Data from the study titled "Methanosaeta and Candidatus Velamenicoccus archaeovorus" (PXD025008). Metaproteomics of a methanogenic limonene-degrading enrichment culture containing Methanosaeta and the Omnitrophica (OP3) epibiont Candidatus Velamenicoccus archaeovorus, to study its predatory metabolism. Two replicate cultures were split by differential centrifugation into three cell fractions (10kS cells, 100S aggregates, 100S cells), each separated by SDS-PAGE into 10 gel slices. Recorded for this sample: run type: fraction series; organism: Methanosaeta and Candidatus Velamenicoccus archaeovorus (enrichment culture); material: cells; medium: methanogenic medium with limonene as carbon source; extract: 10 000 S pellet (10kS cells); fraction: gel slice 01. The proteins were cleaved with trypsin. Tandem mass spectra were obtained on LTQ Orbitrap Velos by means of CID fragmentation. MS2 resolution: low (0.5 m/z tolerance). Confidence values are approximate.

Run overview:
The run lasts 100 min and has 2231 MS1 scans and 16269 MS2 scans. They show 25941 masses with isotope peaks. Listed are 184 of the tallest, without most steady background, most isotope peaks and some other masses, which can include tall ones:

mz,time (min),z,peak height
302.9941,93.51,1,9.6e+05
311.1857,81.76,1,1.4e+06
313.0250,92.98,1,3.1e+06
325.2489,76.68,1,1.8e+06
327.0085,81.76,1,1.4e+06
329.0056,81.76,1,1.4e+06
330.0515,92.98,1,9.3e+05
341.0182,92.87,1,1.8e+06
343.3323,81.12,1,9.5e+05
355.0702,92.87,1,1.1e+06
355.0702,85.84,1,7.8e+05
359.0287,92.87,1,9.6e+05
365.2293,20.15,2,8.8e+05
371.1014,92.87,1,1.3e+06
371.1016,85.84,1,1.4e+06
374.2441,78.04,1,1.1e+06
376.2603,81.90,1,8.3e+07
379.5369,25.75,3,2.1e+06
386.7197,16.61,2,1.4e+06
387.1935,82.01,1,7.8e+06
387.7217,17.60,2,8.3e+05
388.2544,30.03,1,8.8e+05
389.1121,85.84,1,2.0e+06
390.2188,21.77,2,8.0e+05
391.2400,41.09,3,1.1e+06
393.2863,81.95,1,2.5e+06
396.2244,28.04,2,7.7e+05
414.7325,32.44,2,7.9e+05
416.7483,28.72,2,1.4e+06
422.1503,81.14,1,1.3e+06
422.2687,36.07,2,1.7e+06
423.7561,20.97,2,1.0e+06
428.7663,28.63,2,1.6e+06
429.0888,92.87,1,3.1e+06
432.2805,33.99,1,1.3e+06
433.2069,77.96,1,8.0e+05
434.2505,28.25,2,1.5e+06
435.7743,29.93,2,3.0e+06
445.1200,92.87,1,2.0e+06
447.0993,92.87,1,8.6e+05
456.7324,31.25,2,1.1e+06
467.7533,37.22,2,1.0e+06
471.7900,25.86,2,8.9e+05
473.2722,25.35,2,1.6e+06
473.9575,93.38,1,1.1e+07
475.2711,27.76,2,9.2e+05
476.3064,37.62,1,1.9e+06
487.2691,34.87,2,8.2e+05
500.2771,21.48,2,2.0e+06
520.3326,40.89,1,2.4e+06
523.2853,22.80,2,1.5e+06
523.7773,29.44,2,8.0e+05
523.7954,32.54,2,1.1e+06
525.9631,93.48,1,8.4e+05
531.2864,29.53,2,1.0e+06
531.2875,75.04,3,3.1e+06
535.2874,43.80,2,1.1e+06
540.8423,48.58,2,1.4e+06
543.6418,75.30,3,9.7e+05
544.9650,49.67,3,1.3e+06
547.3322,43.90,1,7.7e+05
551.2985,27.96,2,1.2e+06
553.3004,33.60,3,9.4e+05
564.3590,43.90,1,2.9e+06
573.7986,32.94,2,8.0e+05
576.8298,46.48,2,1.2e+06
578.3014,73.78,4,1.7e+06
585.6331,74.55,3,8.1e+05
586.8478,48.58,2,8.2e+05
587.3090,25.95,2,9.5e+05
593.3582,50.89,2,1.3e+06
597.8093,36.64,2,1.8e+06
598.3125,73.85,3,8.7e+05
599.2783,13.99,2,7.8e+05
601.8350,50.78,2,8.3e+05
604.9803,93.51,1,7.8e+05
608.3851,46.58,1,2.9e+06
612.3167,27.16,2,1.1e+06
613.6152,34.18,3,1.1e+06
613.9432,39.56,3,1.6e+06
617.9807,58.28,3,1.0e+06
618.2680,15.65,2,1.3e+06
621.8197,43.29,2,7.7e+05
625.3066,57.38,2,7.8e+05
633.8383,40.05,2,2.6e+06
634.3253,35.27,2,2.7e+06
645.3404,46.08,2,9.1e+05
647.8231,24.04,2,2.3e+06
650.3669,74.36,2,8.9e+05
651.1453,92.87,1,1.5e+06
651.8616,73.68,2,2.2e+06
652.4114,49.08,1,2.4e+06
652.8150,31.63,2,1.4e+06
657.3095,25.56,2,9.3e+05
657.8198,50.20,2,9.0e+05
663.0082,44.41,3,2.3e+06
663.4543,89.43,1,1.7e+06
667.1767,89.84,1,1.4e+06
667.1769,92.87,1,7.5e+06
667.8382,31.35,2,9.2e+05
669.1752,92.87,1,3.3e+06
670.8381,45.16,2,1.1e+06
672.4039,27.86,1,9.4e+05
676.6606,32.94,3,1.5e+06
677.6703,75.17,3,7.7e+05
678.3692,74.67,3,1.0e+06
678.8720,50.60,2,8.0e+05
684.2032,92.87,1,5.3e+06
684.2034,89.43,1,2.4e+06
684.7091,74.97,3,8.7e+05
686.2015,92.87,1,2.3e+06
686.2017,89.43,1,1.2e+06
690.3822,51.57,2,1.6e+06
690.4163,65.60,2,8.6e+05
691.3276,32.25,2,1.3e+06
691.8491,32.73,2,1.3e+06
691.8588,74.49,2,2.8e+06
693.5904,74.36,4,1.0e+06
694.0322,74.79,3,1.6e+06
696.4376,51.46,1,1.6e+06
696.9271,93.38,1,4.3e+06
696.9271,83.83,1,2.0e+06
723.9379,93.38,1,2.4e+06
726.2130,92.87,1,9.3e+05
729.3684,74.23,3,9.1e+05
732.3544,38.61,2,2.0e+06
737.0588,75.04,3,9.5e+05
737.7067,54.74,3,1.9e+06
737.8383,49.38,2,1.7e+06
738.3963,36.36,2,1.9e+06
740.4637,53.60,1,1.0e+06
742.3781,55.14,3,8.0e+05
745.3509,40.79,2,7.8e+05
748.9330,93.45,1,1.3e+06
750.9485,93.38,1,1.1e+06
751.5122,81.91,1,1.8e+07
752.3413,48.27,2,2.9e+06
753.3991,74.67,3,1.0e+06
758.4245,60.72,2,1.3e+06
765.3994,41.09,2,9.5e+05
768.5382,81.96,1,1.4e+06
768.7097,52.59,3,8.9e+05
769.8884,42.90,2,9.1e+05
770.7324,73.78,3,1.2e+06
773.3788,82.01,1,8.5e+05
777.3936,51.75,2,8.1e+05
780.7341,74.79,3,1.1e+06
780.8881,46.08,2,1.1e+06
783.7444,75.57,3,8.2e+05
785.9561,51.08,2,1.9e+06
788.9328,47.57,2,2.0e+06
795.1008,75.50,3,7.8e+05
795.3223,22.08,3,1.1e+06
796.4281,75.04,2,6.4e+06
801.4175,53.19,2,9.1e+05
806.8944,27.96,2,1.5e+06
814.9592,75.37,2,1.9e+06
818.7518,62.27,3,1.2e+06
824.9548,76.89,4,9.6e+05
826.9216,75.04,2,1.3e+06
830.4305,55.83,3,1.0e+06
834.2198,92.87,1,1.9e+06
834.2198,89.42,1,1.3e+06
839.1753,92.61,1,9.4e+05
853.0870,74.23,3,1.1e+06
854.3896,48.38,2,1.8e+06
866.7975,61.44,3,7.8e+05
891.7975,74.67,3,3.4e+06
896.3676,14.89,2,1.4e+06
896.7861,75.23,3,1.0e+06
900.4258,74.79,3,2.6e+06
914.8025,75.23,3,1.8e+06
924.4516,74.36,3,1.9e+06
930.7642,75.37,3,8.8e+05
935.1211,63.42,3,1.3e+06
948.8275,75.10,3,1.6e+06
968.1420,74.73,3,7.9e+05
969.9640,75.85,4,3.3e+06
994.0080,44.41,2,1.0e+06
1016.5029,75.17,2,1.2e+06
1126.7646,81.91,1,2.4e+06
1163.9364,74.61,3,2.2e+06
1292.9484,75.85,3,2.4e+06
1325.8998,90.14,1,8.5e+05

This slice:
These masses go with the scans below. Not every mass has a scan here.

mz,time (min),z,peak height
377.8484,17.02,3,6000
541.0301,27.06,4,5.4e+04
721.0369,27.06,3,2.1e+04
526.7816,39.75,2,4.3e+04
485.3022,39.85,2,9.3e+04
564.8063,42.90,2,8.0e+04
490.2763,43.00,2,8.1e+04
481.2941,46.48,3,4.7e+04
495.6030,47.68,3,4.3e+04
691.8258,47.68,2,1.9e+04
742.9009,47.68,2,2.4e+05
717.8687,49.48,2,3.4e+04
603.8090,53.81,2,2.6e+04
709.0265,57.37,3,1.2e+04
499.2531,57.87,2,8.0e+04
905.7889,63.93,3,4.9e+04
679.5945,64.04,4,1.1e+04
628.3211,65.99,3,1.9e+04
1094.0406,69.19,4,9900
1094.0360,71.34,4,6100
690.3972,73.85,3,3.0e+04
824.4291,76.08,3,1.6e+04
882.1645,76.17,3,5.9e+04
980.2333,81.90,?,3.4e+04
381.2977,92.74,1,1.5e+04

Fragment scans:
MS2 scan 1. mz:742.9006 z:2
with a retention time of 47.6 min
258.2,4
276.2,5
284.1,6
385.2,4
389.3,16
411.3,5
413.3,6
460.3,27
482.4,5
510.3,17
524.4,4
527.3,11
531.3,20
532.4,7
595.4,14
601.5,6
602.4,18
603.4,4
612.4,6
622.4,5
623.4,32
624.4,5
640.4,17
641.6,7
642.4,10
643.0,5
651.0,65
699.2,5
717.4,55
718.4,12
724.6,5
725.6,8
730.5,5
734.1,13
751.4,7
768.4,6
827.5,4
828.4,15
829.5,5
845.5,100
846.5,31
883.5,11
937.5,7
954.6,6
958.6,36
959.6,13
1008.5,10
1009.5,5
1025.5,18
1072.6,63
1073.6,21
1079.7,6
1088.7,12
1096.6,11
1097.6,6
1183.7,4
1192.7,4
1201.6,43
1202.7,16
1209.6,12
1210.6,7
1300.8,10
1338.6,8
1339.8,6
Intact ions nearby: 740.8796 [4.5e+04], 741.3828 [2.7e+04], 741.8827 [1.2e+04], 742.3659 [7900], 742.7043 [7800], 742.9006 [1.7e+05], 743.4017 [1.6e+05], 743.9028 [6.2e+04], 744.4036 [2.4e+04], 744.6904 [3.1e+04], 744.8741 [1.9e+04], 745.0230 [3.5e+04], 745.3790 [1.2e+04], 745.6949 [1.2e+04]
Peak assignments: 258.2 is y2-H2O | 276.2 is y2 | 284.1 is b3 | 385.2 is a4 | 389.3 is y3 | 413.3 is b4 | 460.3 is y4 | 510.3 is b5-NH3 | 527.3 is b5 | 531.3 is y5 | 532.4 is y5+i | 601.5 is y11(2+) | 602.4 is y6 | 603.4 is y6+i | 612.4 is a6 | 622.4 is b6-H2O | 623.4 is b6-NH3 | 624.4 is b6-NH3+i | 640.4 is b6 | 651.0 is y12(2+) | 717.4 is y7 | 718.4 is y7+i | 734.1 is p-H2O(2+) | 751.4 is b7-NH3 | 768.4 is b7 | 827.5 is y8-H2O | 828.4 is y8-NH3 | 829.5 is y8-NH3+i | 845.5 is y8 | 846.5 is y8+i | 883.5 is b8 | 937.5 is b9-NH3 | 954.6 is b9 | 958.6 is y9 | 959.6 is y9+i | 1008.5 is b10-NH3 | 1009.5 is b10-NH3+i | 1025.5 is b10 | 1072.6 is y10 | 1073.6 is y10+i | 1079.7 is b11-NH3 | 1096.6 is b11 | 1097.6 is b11+i | 1183.7 is y11-H2O | 1192.7 is b12-NH3 | 1201.6 is y11 | 1202.7 is y11+i | 1209.6 is b12 | 1210.6 is b12+i | 1300.8 is y12 | 1338.6 is b13 | 1339.8 is b13+i
Rank 1: LAVENLQDAAALEK, high

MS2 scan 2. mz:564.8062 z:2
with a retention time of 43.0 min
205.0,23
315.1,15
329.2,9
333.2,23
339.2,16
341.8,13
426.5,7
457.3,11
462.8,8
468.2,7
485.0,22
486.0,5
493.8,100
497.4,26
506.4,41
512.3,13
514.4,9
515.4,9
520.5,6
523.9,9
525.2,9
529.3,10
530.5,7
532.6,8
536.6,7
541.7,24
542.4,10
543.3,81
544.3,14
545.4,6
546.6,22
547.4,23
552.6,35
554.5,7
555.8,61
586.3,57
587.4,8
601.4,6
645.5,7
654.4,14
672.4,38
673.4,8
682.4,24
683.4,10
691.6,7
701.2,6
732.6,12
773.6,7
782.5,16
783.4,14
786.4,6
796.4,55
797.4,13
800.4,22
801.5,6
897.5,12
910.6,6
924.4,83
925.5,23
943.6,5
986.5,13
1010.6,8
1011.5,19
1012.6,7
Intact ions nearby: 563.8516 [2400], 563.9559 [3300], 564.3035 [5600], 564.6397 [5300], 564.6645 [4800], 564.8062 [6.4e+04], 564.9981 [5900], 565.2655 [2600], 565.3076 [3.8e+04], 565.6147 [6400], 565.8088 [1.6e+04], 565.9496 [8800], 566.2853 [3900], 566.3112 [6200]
Peak assignments: 205.0 is y2 | 329.2 is b3 | 333.2 is y3 | 457.3 is b4 | 462.8 is b8(2+) | 493.8 is y8(2+) | 506.4 is b9(2+) | 529.3 is y9(2+) | 543.3 is y5 | 544.3 is y5+i | 555.8 is p-H2O(2+) | 586.3 is b5 | 587.4 is b5+i | 672.4 is y6 | 673.4 is y6+i | 796.4 is b7 | 797.4 is b7+i | 800.4 is y7 | 801.5 is y7+i | 924.4 is b8 | 925.5 is b8+i | 986.5 is y8 | 1011.5 is b9 | 1012.6 is b9+i
Rank 1: AAWQEPLKSV, high

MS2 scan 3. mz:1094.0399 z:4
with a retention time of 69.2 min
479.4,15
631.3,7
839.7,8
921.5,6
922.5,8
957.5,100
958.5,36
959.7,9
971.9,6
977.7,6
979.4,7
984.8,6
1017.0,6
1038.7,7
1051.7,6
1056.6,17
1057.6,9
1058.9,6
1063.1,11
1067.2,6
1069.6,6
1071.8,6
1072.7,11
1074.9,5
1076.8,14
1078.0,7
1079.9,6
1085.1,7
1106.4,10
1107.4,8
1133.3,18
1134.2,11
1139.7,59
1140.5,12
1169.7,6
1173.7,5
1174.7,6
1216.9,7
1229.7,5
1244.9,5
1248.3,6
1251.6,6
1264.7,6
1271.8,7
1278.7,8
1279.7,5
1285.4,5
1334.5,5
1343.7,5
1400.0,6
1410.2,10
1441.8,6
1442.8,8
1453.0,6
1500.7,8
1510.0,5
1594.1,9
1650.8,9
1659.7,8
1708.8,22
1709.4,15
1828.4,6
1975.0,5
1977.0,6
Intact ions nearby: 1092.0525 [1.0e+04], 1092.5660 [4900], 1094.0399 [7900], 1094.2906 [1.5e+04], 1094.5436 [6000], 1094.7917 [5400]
Peak assignments: 479.4 is y9(2+) | 631.3 is y6 | 957.5 is y9 | 958.5 is y9+i | 1056.6 is y10 | 1057.6 is y10+i | 1169.7 is y11 | 1244.9 is y23-H2O(2+) | 1278.7 is b12 | 1279.7 is b12+i | 1441.8 is b13 | 1442.8 is y13 | 1500.7 is b28-H2O(2+) or b28-NH3(2+) | 1708.8 is b31(2+)
Rank 1: VKIQYSTDNGATYPNTIVSNLNNTGTYSWLVPDNPSQTAK selected as M+1, low

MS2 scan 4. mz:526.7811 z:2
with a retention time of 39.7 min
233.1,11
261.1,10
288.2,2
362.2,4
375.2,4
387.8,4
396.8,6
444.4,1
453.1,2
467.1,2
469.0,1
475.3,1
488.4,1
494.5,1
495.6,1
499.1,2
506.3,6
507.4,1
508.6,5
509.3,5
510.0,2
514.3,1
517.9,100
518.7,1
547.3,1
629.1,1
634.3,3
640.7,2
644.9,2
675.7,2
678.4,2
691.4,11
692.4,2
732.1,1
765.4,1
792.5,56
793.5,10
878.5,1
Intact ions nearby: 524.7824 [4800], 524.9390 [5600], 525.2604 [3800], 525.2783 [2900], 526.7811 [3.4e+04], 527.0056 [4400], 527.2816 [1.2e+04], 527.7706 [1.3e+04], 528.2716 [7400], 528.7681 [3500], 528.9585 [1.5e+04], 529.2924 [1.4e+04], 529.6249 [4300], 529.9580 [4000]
Peak assignments: 233.1 is a2 | 261.1 is b2 | 288.2 is y2 | 362.2 is b3 | 375.2 is y3 | 387.8 is y7-H2O(2+) | 396.8 is y7(2+) | 506.3 is y4 | 507.4 is y4+i | 517.9 is p-H2O(2+) | 634.3 is y5 | 678.4 is b6 | 691.4 is y6 | 692.4 is y6+i | 765.4 is b7 | 792.5 is y7 | 793.5 is y7+i | 878.5 is b8
Rank 1: FLTGQMSIR, high

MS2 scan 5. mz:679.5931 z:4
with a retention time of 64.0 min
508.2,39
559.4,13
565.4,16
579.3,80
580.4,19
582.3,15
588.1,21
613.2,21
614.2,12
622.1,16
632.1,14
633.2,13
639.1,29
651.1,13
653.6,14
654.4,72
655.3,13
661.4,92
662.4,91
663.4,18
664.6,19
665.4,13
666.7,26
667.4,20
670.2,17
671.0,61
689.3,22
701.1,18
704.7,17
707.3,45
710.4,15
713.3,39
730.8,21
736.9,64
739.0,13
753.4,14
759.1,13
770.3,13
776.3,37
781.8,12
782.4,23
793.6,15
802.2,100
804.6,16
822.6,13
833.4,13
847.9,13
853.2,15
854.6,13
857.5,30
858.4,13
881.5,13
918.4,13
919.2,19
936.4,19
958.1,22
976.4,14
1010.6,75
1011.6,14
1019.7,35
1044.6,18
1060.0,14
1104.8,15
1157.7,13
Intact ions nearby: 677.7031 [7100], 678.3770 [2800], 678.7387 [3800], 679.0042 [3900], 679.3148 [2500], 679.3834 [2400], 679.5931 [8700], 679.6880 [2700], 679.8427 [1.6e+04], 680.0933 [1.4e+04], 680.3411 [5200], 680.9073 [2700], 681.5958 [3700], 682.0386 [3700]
Peak assignments: 508.2 is y3 | 579.3 is y4 | 580.4 is y4+i | 582.3 is b6-NH3 | 753.4 is b8 | 822.6 is y7 | 919.2 is b18(2+) | 936.4 is y9 | 1010.6 is y19(2+) | 1019.7 is b21(2+) | 1104.8 is b23(2+)
Rank 1: GSNLINPGTDKYLYATAGGGSVAFWR, high

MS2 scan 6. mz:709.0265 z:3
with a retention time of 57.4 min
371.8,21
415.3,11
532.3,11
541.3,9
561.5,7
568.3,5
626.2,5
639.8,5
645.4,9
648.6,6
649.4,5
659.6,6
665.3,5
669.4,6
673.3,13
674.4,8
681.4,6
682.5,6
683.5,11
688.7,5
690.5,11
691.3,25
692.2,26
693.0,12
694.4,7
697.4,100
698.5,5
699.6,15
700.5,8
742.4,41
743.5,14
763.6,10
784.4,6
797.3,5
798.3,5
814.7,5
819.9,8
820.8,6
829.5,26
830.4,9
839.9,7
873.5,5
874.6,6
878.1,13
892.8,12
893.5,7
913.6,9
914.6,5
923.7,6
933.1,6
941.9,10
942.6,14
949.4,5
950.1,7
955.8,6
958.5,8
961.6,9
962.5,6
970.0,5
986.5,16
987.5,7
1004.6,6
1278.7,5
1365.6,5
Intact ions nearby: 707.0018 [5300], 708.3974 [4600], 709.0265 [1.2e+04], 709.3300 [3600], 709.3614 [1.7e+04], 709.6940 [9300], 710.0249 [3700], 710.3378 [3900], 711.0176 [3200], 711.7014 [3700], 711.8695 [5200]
Peak assignments: 371.8 is y7(2+) | 415.3 is y8(2+) | 532.3 is y5 | 561.5 is y10(2+) | 645.4 is y6 | 683.5 is b11-H2O(2+) | 690.5 is y12-H2O(2+) | 692.2 is b11(2+) | 699.6 is y12(2+) | 742.4 is y7 | 743.5 is y7+i | 763.6 is y13(2+) | 819.9 is y14(2+) | 829.5 is y8 | 830.4 is y8+i | 873.5 is b7-H2O | 941.9 is y16(2+) | 958.5 is y9 | 961.6 is b16(2+) | 986.5 is b8-H2O | 1004.6 is b8 | 1278.7 is b10-H2O | 1365.6 is b11-H2O
Rank 1: EIDEIKYIYESPIEAQGK, high

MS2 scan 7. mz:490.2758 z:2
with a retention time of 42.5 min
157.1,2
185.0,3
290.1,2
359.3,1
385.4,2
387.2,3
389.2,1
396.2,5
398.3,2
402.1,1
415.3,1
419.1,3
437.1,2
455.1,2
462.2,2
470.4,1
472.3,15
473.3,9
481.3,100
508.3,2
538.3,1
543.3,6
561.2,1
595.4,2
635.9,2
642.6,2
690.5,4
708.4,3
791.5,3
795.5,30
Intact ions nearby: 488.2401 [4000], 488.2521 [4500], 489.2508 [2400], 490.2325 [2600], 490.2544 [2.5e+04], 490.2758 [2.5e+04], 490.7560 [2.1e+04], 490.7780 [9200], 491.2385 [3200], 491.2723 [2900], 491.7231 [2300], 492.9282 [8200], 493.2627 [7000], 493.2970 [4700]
Peak assignments: 157.1 is a2 | 185.0 is b2 | 398.3 is y7(2+) | 481.3 is p-H2O(2+) | 690.5 is y6-H2O | 708.4 is y6 | 795.5 is y7
Rank 1: ALSGLDIYK, low

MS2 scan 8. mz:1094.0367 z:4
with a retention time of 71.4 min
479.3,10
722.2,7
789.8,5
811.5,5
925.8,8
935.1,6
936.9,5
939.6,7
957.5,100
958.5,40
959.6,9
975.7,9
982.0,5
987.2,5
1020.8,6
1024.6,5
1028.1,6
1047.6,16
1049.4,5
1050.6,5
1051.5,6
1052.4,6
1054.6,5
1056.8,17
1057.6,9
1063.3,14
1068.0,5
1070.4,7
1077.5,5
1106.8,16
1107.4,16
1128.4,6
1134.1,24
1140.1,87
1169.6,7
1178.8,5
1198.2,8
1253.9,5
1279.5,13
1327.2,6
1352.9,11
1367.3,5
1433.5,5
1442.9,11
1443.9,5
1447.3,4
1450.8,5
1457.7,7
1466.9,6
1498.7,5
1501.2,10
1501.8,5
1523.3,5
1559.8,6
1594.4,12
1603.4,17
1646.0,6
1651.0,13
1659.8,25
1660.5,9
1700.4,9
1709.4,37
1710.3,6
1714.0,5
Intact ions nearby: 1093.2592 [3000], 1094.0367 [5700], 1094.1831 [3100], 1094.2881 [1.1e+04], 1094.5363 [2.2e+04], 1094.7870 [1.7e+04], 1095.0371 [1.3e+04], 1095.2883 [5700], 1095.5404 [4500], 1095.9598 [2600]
Peak assignments: 479.3 is y9(2+) | 925.8 is b17-H2O(2+) | 939.6 is y9-H2O | 957.5 is y9 | 958.5 is y9+i | 1050.6 is b9 | 1056.8 is y10 | 1057.6 is y10+i | 1107.4 is b10 | 1169.6 is y11 | 1178.8 is b11 | 1198.2 is b22(2+) | 1253.9 is y23(2+) | 1279.5 is b12 | 1442.9 is y13 or b13 | 1501.2 is b28-H2O(2+) or b28-NH3(2+) | 1659.8 is b30(2+)
Rank 1: VKIQYSTDN[+0.9840]GATYPNTIVSNLNNTGTYSWLVPDNPSQTAK, low; alternatively VKIQYSTDNGATYPNTIVSNLN[+0.9840]NTGTYSWLVPDNPSQTAK, very low
The site of the modification is ambiguous.

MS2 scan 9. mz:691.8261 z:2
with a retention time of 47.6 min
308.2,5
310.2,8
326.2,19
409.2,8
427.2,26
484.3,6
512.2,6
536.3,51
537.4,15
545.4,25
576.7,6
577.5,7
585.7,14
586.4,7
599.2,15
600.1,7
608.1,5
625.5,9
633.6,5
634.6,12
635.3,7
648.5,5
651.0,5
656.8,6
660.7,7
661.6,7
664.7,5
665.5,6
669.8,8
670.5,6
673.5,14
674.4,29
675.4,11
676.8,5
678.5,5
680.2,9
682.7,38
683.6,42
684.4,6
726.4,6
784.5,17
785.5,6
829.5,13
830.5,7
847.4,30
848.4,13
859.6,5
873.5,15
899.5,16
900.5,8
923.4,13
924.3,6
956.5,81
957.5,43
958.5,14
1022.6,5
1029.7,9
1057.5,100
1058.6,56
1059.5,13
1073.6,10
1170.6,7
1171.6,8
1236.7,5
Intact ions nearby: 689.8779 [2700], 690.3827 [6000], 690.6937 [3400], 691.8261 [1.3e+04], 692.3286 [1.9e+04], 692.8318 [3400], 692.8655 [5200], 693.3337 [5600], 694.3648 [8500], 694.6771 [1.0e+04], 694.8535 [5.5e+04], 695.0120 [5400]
Peak assignments: 308.2 is b3-H2O | 310.2 is y2 | 326.2 is b3 | 409.2 is b4-H2O | 427.2 is b4 | 484.3 is b5 | 536.3 is y4 | 537.4 is y4+i | 585.7 is y10(2+) | 625.5 is y11-H2O(2+) | 634.6 is y11(2+) | 682.7 is p-H2O(2+) | 784.5 is y6 | 785.5 is y6+i | 829.5 is b8-H2O | 830.5 is b8-H2O+i | 847.4 is b8 | 848.4 is b8+i | 899.5 is y7 | 900.5 is y7+i | 956.5 is y8 | 957.5 is y8+i | 1057.5 is y9 | 1058.6 is y9+i | 1073.6 is b10 | 1170.6 is y10 | 1236.7 is b11
Rank 1: DPITGDTFPEYK, high

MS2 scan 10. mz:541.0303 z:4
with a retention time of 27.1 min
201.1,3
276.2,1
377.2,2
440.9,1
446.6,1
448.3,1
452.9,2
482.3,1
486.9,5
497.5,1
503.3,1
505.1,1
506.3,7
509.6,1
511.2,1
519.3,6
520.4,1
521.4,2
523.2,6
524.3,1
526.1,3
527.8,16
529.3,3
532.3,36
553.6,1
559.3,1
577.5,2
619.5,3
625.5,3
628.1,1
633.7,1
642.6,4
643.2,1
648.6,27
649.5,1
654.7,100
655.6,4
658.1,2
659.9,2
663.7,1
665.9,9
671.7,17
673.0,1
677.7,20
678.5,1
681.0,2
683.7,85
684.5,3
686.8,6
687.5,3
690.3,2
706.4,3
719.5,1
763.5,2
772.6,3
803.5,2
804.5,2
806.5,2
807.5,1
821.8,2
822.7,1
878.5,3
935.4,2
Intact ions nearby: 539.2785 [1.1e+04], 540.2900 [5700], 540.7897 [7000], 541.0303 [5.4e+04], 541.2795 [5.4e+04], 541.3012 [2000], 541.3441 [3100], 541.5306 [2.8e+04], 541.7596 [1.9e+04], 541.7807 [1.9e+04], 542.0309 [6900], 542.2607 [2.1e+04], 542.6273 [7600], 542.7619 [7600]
Peak assignments: 201.1 is b2 | 519.3 is y5 | 520.4 is y5+i | 625.5 is y18(3+) | 648.6 is y19-H2O(3+) | 654.7 is y19(3+) | 683.7 is y20(3+) | 763.5 is b15-H2O(2+) | 772.6 is b15(2+) | 806.5 is y8 | 807.5 is y8+i
Rank 1: ISSSEEAIKAHTTSTVAATEK, high

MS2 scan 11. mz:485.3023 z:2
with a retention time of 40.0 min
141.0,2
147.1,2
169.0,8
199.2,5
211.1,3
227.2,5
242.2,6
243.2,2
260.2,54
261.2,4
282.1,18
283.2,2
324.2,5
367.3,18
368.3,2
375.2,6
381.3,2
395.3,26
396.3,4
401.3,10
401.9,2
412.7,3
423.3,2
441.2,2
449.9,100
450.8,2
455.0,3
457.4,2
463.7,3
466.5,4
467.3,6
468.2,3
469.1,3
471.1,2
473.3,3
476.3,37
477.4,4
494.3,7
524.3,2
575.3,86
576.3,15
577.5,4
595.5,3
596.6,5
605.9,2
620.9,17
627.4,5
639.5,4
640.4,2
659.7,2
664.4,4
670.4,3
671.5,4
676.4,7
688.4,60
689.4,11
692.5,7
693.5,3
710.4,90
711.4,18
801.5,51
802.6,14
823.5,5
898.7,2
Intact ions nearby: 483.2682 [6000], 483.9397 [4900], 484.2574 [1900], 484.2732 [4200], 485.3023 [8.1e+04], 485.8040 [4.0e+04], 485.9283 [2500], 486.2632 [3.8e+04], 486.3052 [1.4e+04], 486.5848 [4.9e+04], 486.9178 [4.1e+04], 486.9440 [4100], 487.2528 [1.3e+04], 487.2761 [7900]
Peak assignments: 147.1 is y1 | 169.0 is b2 | 242.2 is y2-H2O | 260.2 is y2 | 282.1 is b3 | 367.3 is a4 | 375.2 is y3 | 395.3 is b4 | 396.3 is b4+i | 401.3 is y7(2+) | 449.9 is y8(2+) | 494.3 is b5 | 575.3 is y5 | 576.3 is y5+i | 595.5 is b6 | 670.4 is y6-H2O | 688.4 is y6 | 689.4 is y6+i | 692.5 is b7-H2O | 693.5 is b7-H2O+i | 710.4 is b7 | 711.4 is b7+i | 801.5 is y7 | 802.6 is y7+i | 823.5 is b8
Rank 1: APLIVTDIK, high

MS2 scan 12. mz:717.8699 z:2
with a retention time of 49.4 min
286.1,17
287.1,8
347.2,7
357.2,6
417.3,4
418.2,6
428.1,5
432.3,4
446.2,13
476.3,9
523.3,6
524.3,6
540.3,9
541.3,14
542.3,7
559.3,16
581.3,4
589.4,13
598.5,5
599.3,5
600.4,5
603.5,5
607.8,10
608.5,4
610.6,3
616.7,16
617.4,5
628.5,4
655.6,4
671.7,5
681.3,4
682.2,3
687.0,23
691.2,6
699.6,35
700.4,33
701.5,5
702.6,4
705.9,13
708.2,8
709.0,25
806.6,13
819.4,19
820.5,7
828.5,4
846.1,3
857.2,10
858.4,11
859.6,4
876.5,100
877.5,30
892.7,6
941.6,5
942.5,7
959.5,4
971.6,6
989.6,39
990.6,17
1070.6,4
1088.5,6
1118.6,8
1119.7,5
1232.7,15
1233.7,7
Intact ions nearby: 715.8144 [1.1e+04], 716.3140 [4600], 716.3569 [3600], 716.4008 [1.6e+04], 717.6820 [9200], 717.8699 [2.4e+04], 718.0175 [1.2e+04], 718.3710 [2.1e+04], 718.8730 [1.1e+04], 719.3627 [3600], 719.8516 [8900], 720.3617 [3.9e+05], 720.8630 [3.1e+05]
Peak assignments: 347.2 is y3 | 418.2 is a4 | 428.1 is b4-H2O | 446.2 is b4 | 476.3 is y4 | 541.3 is b5-H2O | 559.3 is b5 | 589.4 is y5 | 607.8 is y11-H2O(2+) | 616.7 is y11(2+) | 709.0 is p-H2O(2+) | 819.4 is y7 | 820.5 is y7+i | 828.5 is b8-H2O | 858.4 is y8-H2O | 859.6 is y8-H2O+i | 876.5 is y8 | 877.5 is y8+i | 941.6 is b9-H2O | 942.5 is b9-NH3 | 959.5 is b9 | 971.6 is y9-H2O | 989.6 is y9 | 990.6 is y9+i | 1070.6 is b10-H2O | 1088.5 is b10 | 1118.6 is y10 | 1119.7 is y10+i | 1232.7 is y11 | 1233.7 is y11+i
Rank 1: TTNELGTELESLK, high

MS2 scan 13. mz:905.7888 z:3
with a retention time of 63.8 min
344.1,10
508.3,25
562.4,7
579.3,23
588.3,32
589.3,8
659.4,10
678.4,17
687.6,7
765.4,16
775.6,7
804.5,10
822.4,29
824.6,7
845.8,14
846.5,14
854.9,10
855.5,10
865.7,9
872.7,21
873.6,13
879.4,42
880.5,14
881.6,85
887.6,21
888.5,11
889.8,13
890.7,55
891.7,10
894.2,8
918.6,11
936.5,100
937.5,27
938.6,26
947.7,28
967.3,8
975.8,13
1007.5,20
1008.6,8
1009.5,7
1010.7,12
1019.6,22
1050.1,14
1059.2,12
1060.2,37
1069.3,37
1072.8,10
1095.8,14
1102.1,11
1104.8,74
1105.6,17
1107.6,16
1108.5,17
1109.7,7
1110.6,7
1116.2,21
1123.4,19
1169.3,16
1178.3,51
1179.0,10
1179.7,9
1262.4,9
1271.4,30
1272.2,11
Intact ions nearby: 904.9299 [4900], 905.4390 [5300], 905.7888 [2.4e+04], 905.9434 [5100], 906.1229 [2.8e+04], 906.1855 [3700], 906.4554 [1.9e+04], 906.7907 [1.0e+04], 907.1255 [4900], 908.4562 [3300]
Same neutral mass as scan 5, in a different charge state and at about the same time. The peaks in common include scan 5's b21(2+), b23(2+), y3, y4, y7 and y9.
Peak assignments: 508.3 is y3 | 562.4 is y4-NH3 | 579.3 is y4 | 678.4 is y5 | 687.6 is b13(2+) | 765.4 is y6 | 804.5 is b15(2+) or y7-H2O | 822.4 is y7 | 854.9 is b16(2+) | 879.4 is y8 | 880.5 is y8+i | 881.6 is b17-H2O(2+) | 890.7 is b17(2+) | 936.5 is y9 | 937.5 is y9+i | 947.7 is b19(2+) | 975.8 is b20(2+) | 1007.5 is y10 | 1008.6 is y10+i | 1010.7 is y19(2+) or b21-H2O(2+) | 1019.6 is b21(2+) | 1059.2 is y20(2+) | 1060.2 is b22-H2O(2+) | 1069.3 is b22(2+) | 1104.8 is b23(2+) | 1108.5 is y11 | 1109.7 is y11+i | 1116.2 is y21(2+) | 1178.3 is b24(2+) | 1179.7 is y12 | 1271.4 is b25(2+)
Rank 1: GSNLINPGTDKYLYATAGGGSVAFWR, high

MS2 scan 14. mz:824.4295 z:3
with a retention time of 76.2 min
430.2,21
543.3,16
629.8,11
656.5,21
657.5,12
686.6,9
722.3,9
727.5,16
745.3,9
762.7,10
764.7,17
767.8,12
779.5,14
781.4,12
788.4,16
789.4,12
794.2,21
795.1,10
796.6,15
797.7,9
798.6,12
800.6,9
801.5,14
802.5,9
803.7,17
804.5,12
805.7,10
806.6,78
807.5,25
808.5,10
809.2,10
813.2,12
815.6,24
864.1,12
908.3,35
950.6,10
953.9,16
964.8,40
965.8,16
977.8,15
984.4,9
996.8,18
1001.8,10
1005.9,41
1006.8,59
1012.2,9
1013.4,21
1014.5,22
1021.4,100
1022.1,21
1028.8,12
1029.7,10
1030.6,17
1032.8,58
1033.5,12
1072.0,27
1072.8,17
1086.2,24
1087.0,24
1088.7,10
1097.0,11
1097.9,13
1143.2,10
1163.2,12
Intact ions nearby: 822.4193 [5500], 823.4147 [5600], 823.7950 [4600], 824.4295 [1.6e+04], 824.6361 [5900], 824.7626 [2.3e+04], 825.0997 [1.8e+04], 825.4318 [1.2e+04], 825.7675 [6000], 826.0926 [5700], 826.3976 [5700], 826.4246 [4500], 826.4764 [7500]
Peak assignments: nothing assigned
Rank 1: no peptide assigned

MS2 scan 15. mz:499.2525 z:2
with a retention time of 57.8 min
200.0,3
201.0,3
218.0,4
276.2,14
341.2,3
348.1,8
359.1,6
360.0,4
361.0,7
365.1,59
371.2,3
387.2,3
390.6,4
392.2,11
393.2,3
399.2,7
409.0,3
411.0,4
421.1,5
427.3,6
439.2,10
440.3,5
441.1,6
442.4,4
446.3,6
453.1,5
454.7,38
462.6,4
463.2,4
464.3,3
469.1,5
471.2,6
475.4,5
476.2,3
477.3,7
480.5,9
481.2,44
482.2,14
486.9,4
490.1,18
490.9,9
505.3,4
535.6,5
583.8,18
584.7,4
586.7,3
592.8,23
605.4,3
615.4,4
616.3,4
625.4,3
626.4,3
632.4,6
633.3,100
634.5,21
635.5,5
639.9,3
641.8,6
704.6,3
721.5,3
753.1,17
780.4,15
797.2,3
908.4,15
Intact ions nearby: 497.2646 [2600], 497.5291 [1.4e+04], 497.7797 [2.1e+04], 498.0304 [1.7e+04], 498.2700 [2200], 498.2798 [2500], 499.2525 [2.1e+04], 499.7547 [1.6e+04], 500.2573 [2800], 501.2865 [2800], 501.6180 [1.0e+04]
Peak assignments: 218.0 is y2 | 348.1 is y3-NH3 | 365.1 is y3 | 392.2 is b3 | 393.2 is b3+i | 477.3 is a4 | 490.1 is p-H2O(2+) | 505.3 is b4 | 605.4 is a5 | 615.4 is b5-H2O | 616.3 is b5-NH3 | 633.3 is b5 | 634.5 is b5+i | 780.4 is b6 | 908.4 is b7
Rank 1: LYDLQFQA, high

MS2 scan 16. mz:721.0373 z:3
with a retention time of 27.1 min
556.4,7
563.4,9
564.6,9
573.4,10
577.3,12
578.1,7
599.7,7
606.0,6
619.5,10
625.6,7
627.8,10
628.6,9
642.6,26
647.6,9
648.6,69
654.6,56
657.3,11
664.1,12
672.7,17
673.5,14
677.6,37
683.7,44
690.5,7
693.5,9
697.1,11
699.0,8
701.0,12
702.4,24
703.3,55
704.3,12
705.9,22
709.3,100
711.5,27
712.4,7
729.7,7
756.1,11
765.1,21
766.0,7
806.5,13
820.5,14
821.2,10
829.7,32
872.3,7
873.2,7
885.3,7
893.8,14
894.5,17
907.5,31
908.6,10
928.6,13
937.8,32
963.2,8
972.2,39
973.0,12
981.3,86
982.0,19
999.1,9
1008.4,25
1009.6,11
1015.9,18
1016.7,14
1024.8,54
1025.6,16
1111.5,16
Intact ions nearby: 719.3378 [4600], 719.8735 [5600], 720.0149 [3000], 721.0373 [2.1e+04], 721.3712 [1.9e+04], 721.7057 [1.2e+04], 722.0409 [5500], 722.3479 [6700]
The same neutral mass as scan 10, at another charge and at about the same time. Shared peaks include scan 10's y8, y18(3+), y19(3+) and y20(3+).
Peak assignments: 573.4 is y11(2+) | 577.3 is b11(2+) | 625.6 is y18(3+) | 627.8 is b12(2+) | 654.6 is y19(3+) | 683.7 is y20(3+) | 702.4 is y7-NH3 | 729.7 is y14(2+) | 765.1 is y15(2+) | 806.5 is y8 | 829.7 is y16(2+) | 907.5 is y9 | 908.6 is y9+i | 937.8 is y18(2+) | 981.3 is y19(2+) | 1008.4 is y10 or b20(2+) | 1024.8 is y20(2+)
Rank 1: ISSSEEAIKAHTTSTVAATEK, high

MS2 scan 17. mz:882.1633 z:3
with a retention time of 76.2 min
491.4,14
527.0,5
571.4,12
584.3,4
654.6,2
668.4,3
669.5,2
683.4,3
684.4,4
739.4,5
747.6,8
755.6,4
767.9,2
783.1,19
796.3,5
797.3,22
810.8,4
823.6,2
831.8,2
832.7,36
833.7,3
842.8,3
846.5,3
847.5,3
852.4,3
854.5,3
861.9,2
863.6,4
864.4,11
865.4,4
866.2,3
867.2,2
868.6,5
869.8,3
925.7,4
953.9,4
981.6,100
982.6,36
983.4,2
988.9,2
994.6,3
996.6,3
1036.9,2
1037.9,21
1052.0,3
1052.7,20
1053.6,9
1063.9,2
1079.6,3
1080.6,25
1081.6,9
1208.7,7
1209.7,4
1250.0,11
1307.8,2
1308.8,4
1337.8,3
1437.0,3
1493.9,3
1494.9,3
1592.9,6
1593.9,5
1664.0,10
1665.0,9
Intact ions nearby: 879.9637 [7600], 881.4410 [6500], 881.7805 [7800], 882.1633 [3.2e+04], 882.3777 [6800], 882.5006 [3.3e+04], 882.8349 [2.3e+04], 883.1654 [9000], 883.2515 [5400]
Peak assignments: 491.4 is y9(2+) or b9(2+) | 527.0 is y10(2+) | 571.4 is y5 | 654.6 is b12(2+) | 668.4 is b6 | 684.4 is y6 | 739.4 is b7 | 747.6 is b14(2+) | 755.6 is y7 | 783.1 is y15(2+) | 797.3 is b15(2+) | 832.7 is y16(2+) or b16(2+) | 868.6 is b8 | 869.8 is b8+i | 981.6 is y9 or b9 | 1037.9 is b20(2+) | 1052.7 is y10 | 1053.6 is y10+i | 1080.6 is b10 | 1081.6 is b10+i | 1250.0 is b24(2+) | 1307.8 is b12 | 1337.8 is y13 | 1493.9 is b14 | 1494.9 is b14+i | 1592.9 is b15 | 1593.9 is b15+i | 1664.0 is y16 or b16
Rank 1: VNLLDLAELVQVEGVAPEALPDLVK, high

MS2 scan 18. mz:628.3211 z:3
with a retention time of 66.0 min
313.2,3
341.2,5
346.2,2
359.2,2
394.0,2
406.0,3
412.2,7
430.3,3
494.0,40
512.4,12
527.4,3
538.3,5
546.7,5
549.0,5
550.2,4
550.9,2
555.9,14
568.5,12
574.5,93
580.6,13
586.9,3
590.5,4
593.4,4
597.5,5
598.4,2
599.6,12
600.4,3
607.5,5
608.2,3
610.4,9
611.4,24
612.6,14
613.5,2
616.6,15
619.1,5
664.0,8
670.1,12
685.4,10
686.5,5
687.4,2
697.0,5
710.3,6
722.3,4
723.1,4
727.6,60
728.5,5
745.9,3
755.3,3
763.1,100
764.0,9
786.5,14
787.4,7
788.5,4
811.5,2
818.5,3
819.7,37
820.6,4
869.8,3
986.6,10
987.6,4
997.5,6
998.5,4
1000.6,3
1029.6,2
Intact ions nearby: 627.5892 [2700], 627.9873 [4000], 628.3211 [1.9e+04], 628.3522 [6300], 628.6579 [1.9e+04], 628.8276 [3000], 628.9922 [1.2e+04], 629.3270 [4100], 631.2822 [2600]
Peak assignments: 538.3 is y4 | 586.9 is y10(2+) | 599.6 is b12(2+) | 664.0 is b13-H2O(2+) | 685.4 is y5 | 686.5 is y5+i | 710.3 is b7 | 786.5 is y6 | 787.4 is y6+i | 811.5 is b8 | 997.5 is b10 | 998.5 is b10+i | 1000.6 is y8
Rank 1: APDAEIITADVTFVEYK selected as M+1, fairly high

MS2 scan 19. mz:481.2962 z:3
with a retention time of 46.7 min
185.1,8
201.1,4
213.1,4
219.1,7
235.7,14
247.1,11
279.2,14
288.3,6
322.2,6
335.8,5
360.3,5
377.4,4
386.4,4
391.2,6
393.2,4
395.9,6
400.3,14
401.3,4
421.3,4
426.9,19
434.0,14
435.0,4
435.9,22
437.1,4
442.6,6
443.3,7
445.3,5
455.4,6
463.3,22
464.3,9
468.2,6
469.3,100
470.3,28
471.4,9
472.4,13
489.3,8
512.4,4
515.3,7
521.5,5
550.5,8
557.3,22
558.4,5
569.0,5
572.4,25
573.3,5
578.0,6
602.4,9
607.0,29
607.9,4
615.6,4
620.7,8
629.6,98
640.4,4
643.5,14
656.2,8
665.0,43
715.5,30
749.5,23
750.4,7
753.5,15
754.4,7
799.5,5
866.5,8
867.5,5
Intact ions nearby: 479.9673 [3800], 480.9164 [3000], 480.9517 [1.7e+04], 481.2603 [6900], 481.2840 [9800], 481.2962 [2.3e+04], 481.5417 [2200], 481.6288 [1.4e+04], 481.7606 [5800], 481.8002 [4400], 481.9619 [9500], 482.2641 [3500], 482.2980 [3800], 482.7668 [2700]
Peak assignments: 185.1 is b2 | 288.3 is y2 | 322.2 is y6(2+) | 395.9 is y7(2+) | 400.3 is b7(2+) | 426.9 is b8-H2O(2+) | 435.9 is b8(2+) | 515.3 is y4 | 572.4 is y5 | 573.3 is y5+i | 578.0 is b11(2+) | 629.6 is y11(2+) | 643.5 is y6 | 656.2 is y12-H2O(2+) | 665.0 is y12(2+) | 799.5 is b7
Rank 1: IATRPLFAGNILR, fairly high

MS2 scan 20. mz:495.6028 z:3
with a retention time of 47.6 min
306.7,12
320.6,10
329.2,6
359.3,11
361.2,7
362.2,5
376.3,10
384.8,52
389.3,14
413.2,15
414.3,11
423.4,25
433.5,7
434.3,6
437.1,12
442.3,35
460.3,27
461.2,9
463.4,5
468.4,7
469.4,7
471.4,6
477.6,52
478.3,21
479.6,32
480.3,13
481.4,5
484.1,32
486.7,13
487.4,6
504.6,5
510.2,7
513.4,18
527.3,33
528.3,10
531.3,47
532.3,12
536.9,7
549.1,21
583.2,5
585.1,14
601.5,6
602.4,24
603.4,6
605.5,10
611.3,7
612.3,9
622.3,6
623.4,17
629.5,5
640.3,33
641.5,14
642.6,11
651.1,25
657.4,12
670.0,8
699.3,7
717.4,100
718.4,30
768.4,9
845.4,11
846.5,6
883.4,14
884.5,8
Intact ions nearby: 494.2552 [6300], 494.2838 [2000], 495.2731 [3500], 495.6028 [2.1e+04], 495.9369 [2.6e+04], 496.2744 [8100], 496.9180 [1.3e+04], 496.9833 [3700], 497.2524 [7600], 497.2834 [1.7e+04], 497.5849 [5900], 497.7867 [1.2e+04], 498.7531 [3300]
Same neutral mass as scan 1, at another charge and at about the same time. Recurring here: that scan's y3, y4, y5, y6, y7, y8, y11(2+) and y12(2+).
Peak assignments: 359.3 is y7(2+) | 384.8 is b7(2+) | 389.3 is y3 | 413.2 is b4 | 423.4 is y8(2+) | 442.3 is b8(2+) | 460.3 is y4 | 461.2 is y4+i | 477.6 is b9(2+) | 479.6 is y9(2+) | 510.2 is b5-NH3 | 513.4 is b10(2+) | 527.3 is b5 | 528.3 is b5+i | 531.3 is y5 | 532.3 is y5+i | 536.9 is y10(2+) | 549.1 is b11(2+) | 601.5 is y11(2+) | 602.4 is y6 | 603.4 is y6+i | 605.5 is b12(2+) | 612.3 is a6 | 622.3 is b6-H2O | 640.3 is b6 | 641.5 is b6+i | 651.1 is y12(2+) | 670.0 is b13(2+) | 699.3 is y7-H2O | 717.4 is y7 | 718.4 is y7+i | 768.4 is b7 | 845.4 is y8 | 846.5 is y8+i | 883.4 is b8 | 884.5 is b8+i
Rank 1: LAVENLQDAAALEK, high

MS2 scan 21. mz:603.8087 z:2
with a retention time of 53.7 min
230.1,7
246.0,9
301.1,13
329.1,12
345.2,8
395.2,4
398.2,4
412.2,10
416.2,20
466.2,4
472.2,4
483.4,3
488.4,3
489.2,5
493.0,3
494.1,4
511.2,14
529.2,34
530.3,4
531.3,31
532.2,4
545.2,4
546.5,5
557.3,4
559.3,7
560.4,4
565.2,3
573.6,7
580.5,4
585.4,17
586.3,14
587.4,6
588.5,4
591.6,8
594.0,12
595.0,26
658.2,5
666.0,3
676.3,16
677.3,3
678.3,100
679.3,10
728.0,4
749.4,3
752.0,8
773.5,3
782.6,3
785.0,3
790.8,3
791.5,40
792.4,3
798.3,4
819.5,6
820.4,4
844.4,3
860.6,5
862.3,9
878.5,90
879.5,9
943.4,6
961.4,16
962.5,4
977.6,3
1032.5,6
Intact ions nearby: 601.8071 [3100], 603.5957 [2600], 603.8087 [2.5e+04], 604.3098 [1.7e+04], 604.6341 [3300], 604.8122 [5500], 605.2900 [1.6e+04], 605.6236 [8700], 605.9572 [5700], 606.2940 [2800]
Peak assignments: 230.1 is b3 | 246.0 is y2 | 301.1 is a4 | 329.1 is b4 | 345.2 is y3 | 416.2 is b5 or y4 | 489.2 is y9(2+) | 511.2 is b6-H2O | 529.2 is b6 | 530.3 is b6+i | 531.3 is y5 | 532.2 is y5+i | 595.0 is p-H2O(2+) | 658.2 is b7-H2O | 676.3 is b7 | 677.3 is b7+i | 678.3 is y6 | 679.3 is y6+i | 791.5 is y7 | 792.4 is y7+i | 844.4 is b9-H2O | 862.3 is b9 | 878.5 is y8 | 879.5 is y8+i | 943.4 is b10-H2O | 961.4 is b10 | 962.5 is b10+i | 977.6 is y9 | 1032.5 is b11
Rank 1: GGDVSLFDAVAR, high

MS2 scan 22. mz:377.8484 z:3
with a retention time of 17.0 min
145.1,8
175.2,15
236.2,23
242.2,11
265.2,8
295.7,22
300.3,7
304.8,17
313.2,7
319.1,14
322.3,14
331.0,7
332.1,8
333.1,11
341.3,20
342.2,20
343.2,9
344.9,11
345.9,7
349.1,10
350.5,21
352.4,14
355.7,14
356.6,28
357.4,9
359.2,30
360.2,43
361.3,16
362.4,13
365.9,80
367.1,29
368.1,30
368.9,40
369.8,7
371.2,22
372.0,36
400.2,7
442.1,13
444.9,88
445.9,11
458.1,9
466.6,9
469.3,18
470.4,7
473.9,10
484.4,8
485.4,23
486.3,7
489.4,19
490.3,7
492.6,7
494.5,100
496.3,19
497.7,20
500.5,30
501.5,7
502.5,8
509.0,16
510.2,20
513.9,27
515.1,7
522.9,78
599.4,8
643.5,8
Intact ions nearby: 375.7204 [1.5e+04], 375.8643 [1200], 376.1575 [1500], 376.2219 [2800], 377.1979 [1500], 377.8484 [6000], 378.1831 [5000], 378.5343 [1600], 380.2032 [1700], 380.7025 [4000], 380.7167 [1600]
Peak assignments: 145.1 is b2 | 322.3 is y5(2+) | 342.2 is b4-H2O | 360.2 is b4 | 372.0 is p-H2O(3+) | 458.1 is b8(2+) | 484.4 is b9-H2O(2+) | 489.4 is b5 | 490.3 is b5+i | 494.5 is y8(2+) | 496.3 is y4 | 522.9 is y9(2+) | 643.5 is y5
Rank 1: SGSKEFDYAK, fairly high

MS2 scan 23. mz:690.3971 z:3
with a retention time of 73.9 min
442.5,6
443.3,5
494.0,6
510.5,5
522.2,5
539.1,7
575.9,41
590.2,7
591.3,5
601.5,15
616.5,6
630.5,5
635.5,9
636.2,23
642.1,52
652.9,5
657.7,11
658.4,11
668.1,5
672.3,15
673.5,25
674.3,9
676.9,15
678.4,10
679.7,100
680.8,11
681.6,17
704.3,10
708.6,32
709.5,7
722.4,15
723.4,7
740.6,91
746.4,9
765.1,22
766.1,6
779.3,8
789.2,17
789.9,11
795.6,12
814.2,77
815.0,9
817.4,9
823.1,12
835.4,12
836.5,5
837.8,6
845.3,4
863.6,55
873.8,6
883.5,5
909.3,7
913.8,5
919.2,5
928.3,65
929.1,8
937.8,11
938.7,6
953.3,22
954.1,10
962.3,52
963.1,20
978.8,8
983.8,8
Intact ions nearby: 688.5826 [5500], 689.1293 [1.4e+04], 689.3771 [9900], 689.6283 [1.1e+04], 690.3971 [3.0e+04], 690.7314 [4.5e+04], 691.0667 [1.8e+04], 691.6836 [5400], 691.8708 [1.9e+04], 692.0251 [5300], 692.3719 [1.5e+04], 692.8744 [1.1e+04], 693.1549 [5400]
Peak assignments: 590.2 is b5 | 672.3 is y5 | 740.6 is y14(2+) | 814.2 is y15(2+) | 863.6 is y16(2+) | 928.3 is y17(2+) | 978.8 is y18(2+)
Rank 1: ITEVFPAAADIGLVEVLRR, fairly high

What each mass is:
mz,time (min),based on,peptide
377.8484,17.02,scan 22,SGSKEFDYAK
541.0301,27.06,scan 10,ISSSEEAIKAHTTSTVAATEK
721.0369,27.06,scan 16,ISSSEEAIKAHTTSTVAATEK
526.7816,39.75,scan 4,FLTGQMSIR
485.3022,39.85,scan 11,APLIVTDIK
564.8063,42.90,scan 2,AAWQEPLKSV
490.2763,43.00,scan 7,ALSGLDIYK (uncertain)
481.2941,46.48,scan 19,IATRPLFAGNILR
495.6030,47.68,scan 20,LAVENLQDAAALEK
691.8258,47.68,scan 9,DPITGDTFPEYK
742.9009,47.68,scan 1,LAVENLQDAAALEK
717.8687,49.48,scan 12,TTNELGTELESLK
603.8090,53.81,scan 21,GGDVSLFDAVAR
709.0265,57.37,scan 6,EIDEIKYIYESPIEAQGK
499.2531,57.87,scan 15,LYDLQFQA
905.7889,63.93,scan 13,GSNLINPGTDKYLYATAGGGSVAFWR
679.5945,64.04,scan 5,GSNLINPGTDKYLYATAGGGSVAFWR
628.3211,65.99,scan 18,APDAEIITADVTFVEYK selected as M+1
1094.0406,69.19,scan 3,VKIQYSTDNGATYPNTIVSNLNNTGTYSWLVPDNPSQTAK selected as M+1 (uncertain)
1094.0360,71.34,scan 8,VKIQYSTDN[+0.9840]GATYPNTIVSNLNNTGTYSWLVPDNPSQTAK (uncertain)
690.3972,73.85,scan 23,ITEVFPAAADIGLVEVLRR
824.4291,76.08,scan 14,unlabelled
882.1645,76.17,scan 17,VNLLDLAELVQVEGVAPEALPDLVK
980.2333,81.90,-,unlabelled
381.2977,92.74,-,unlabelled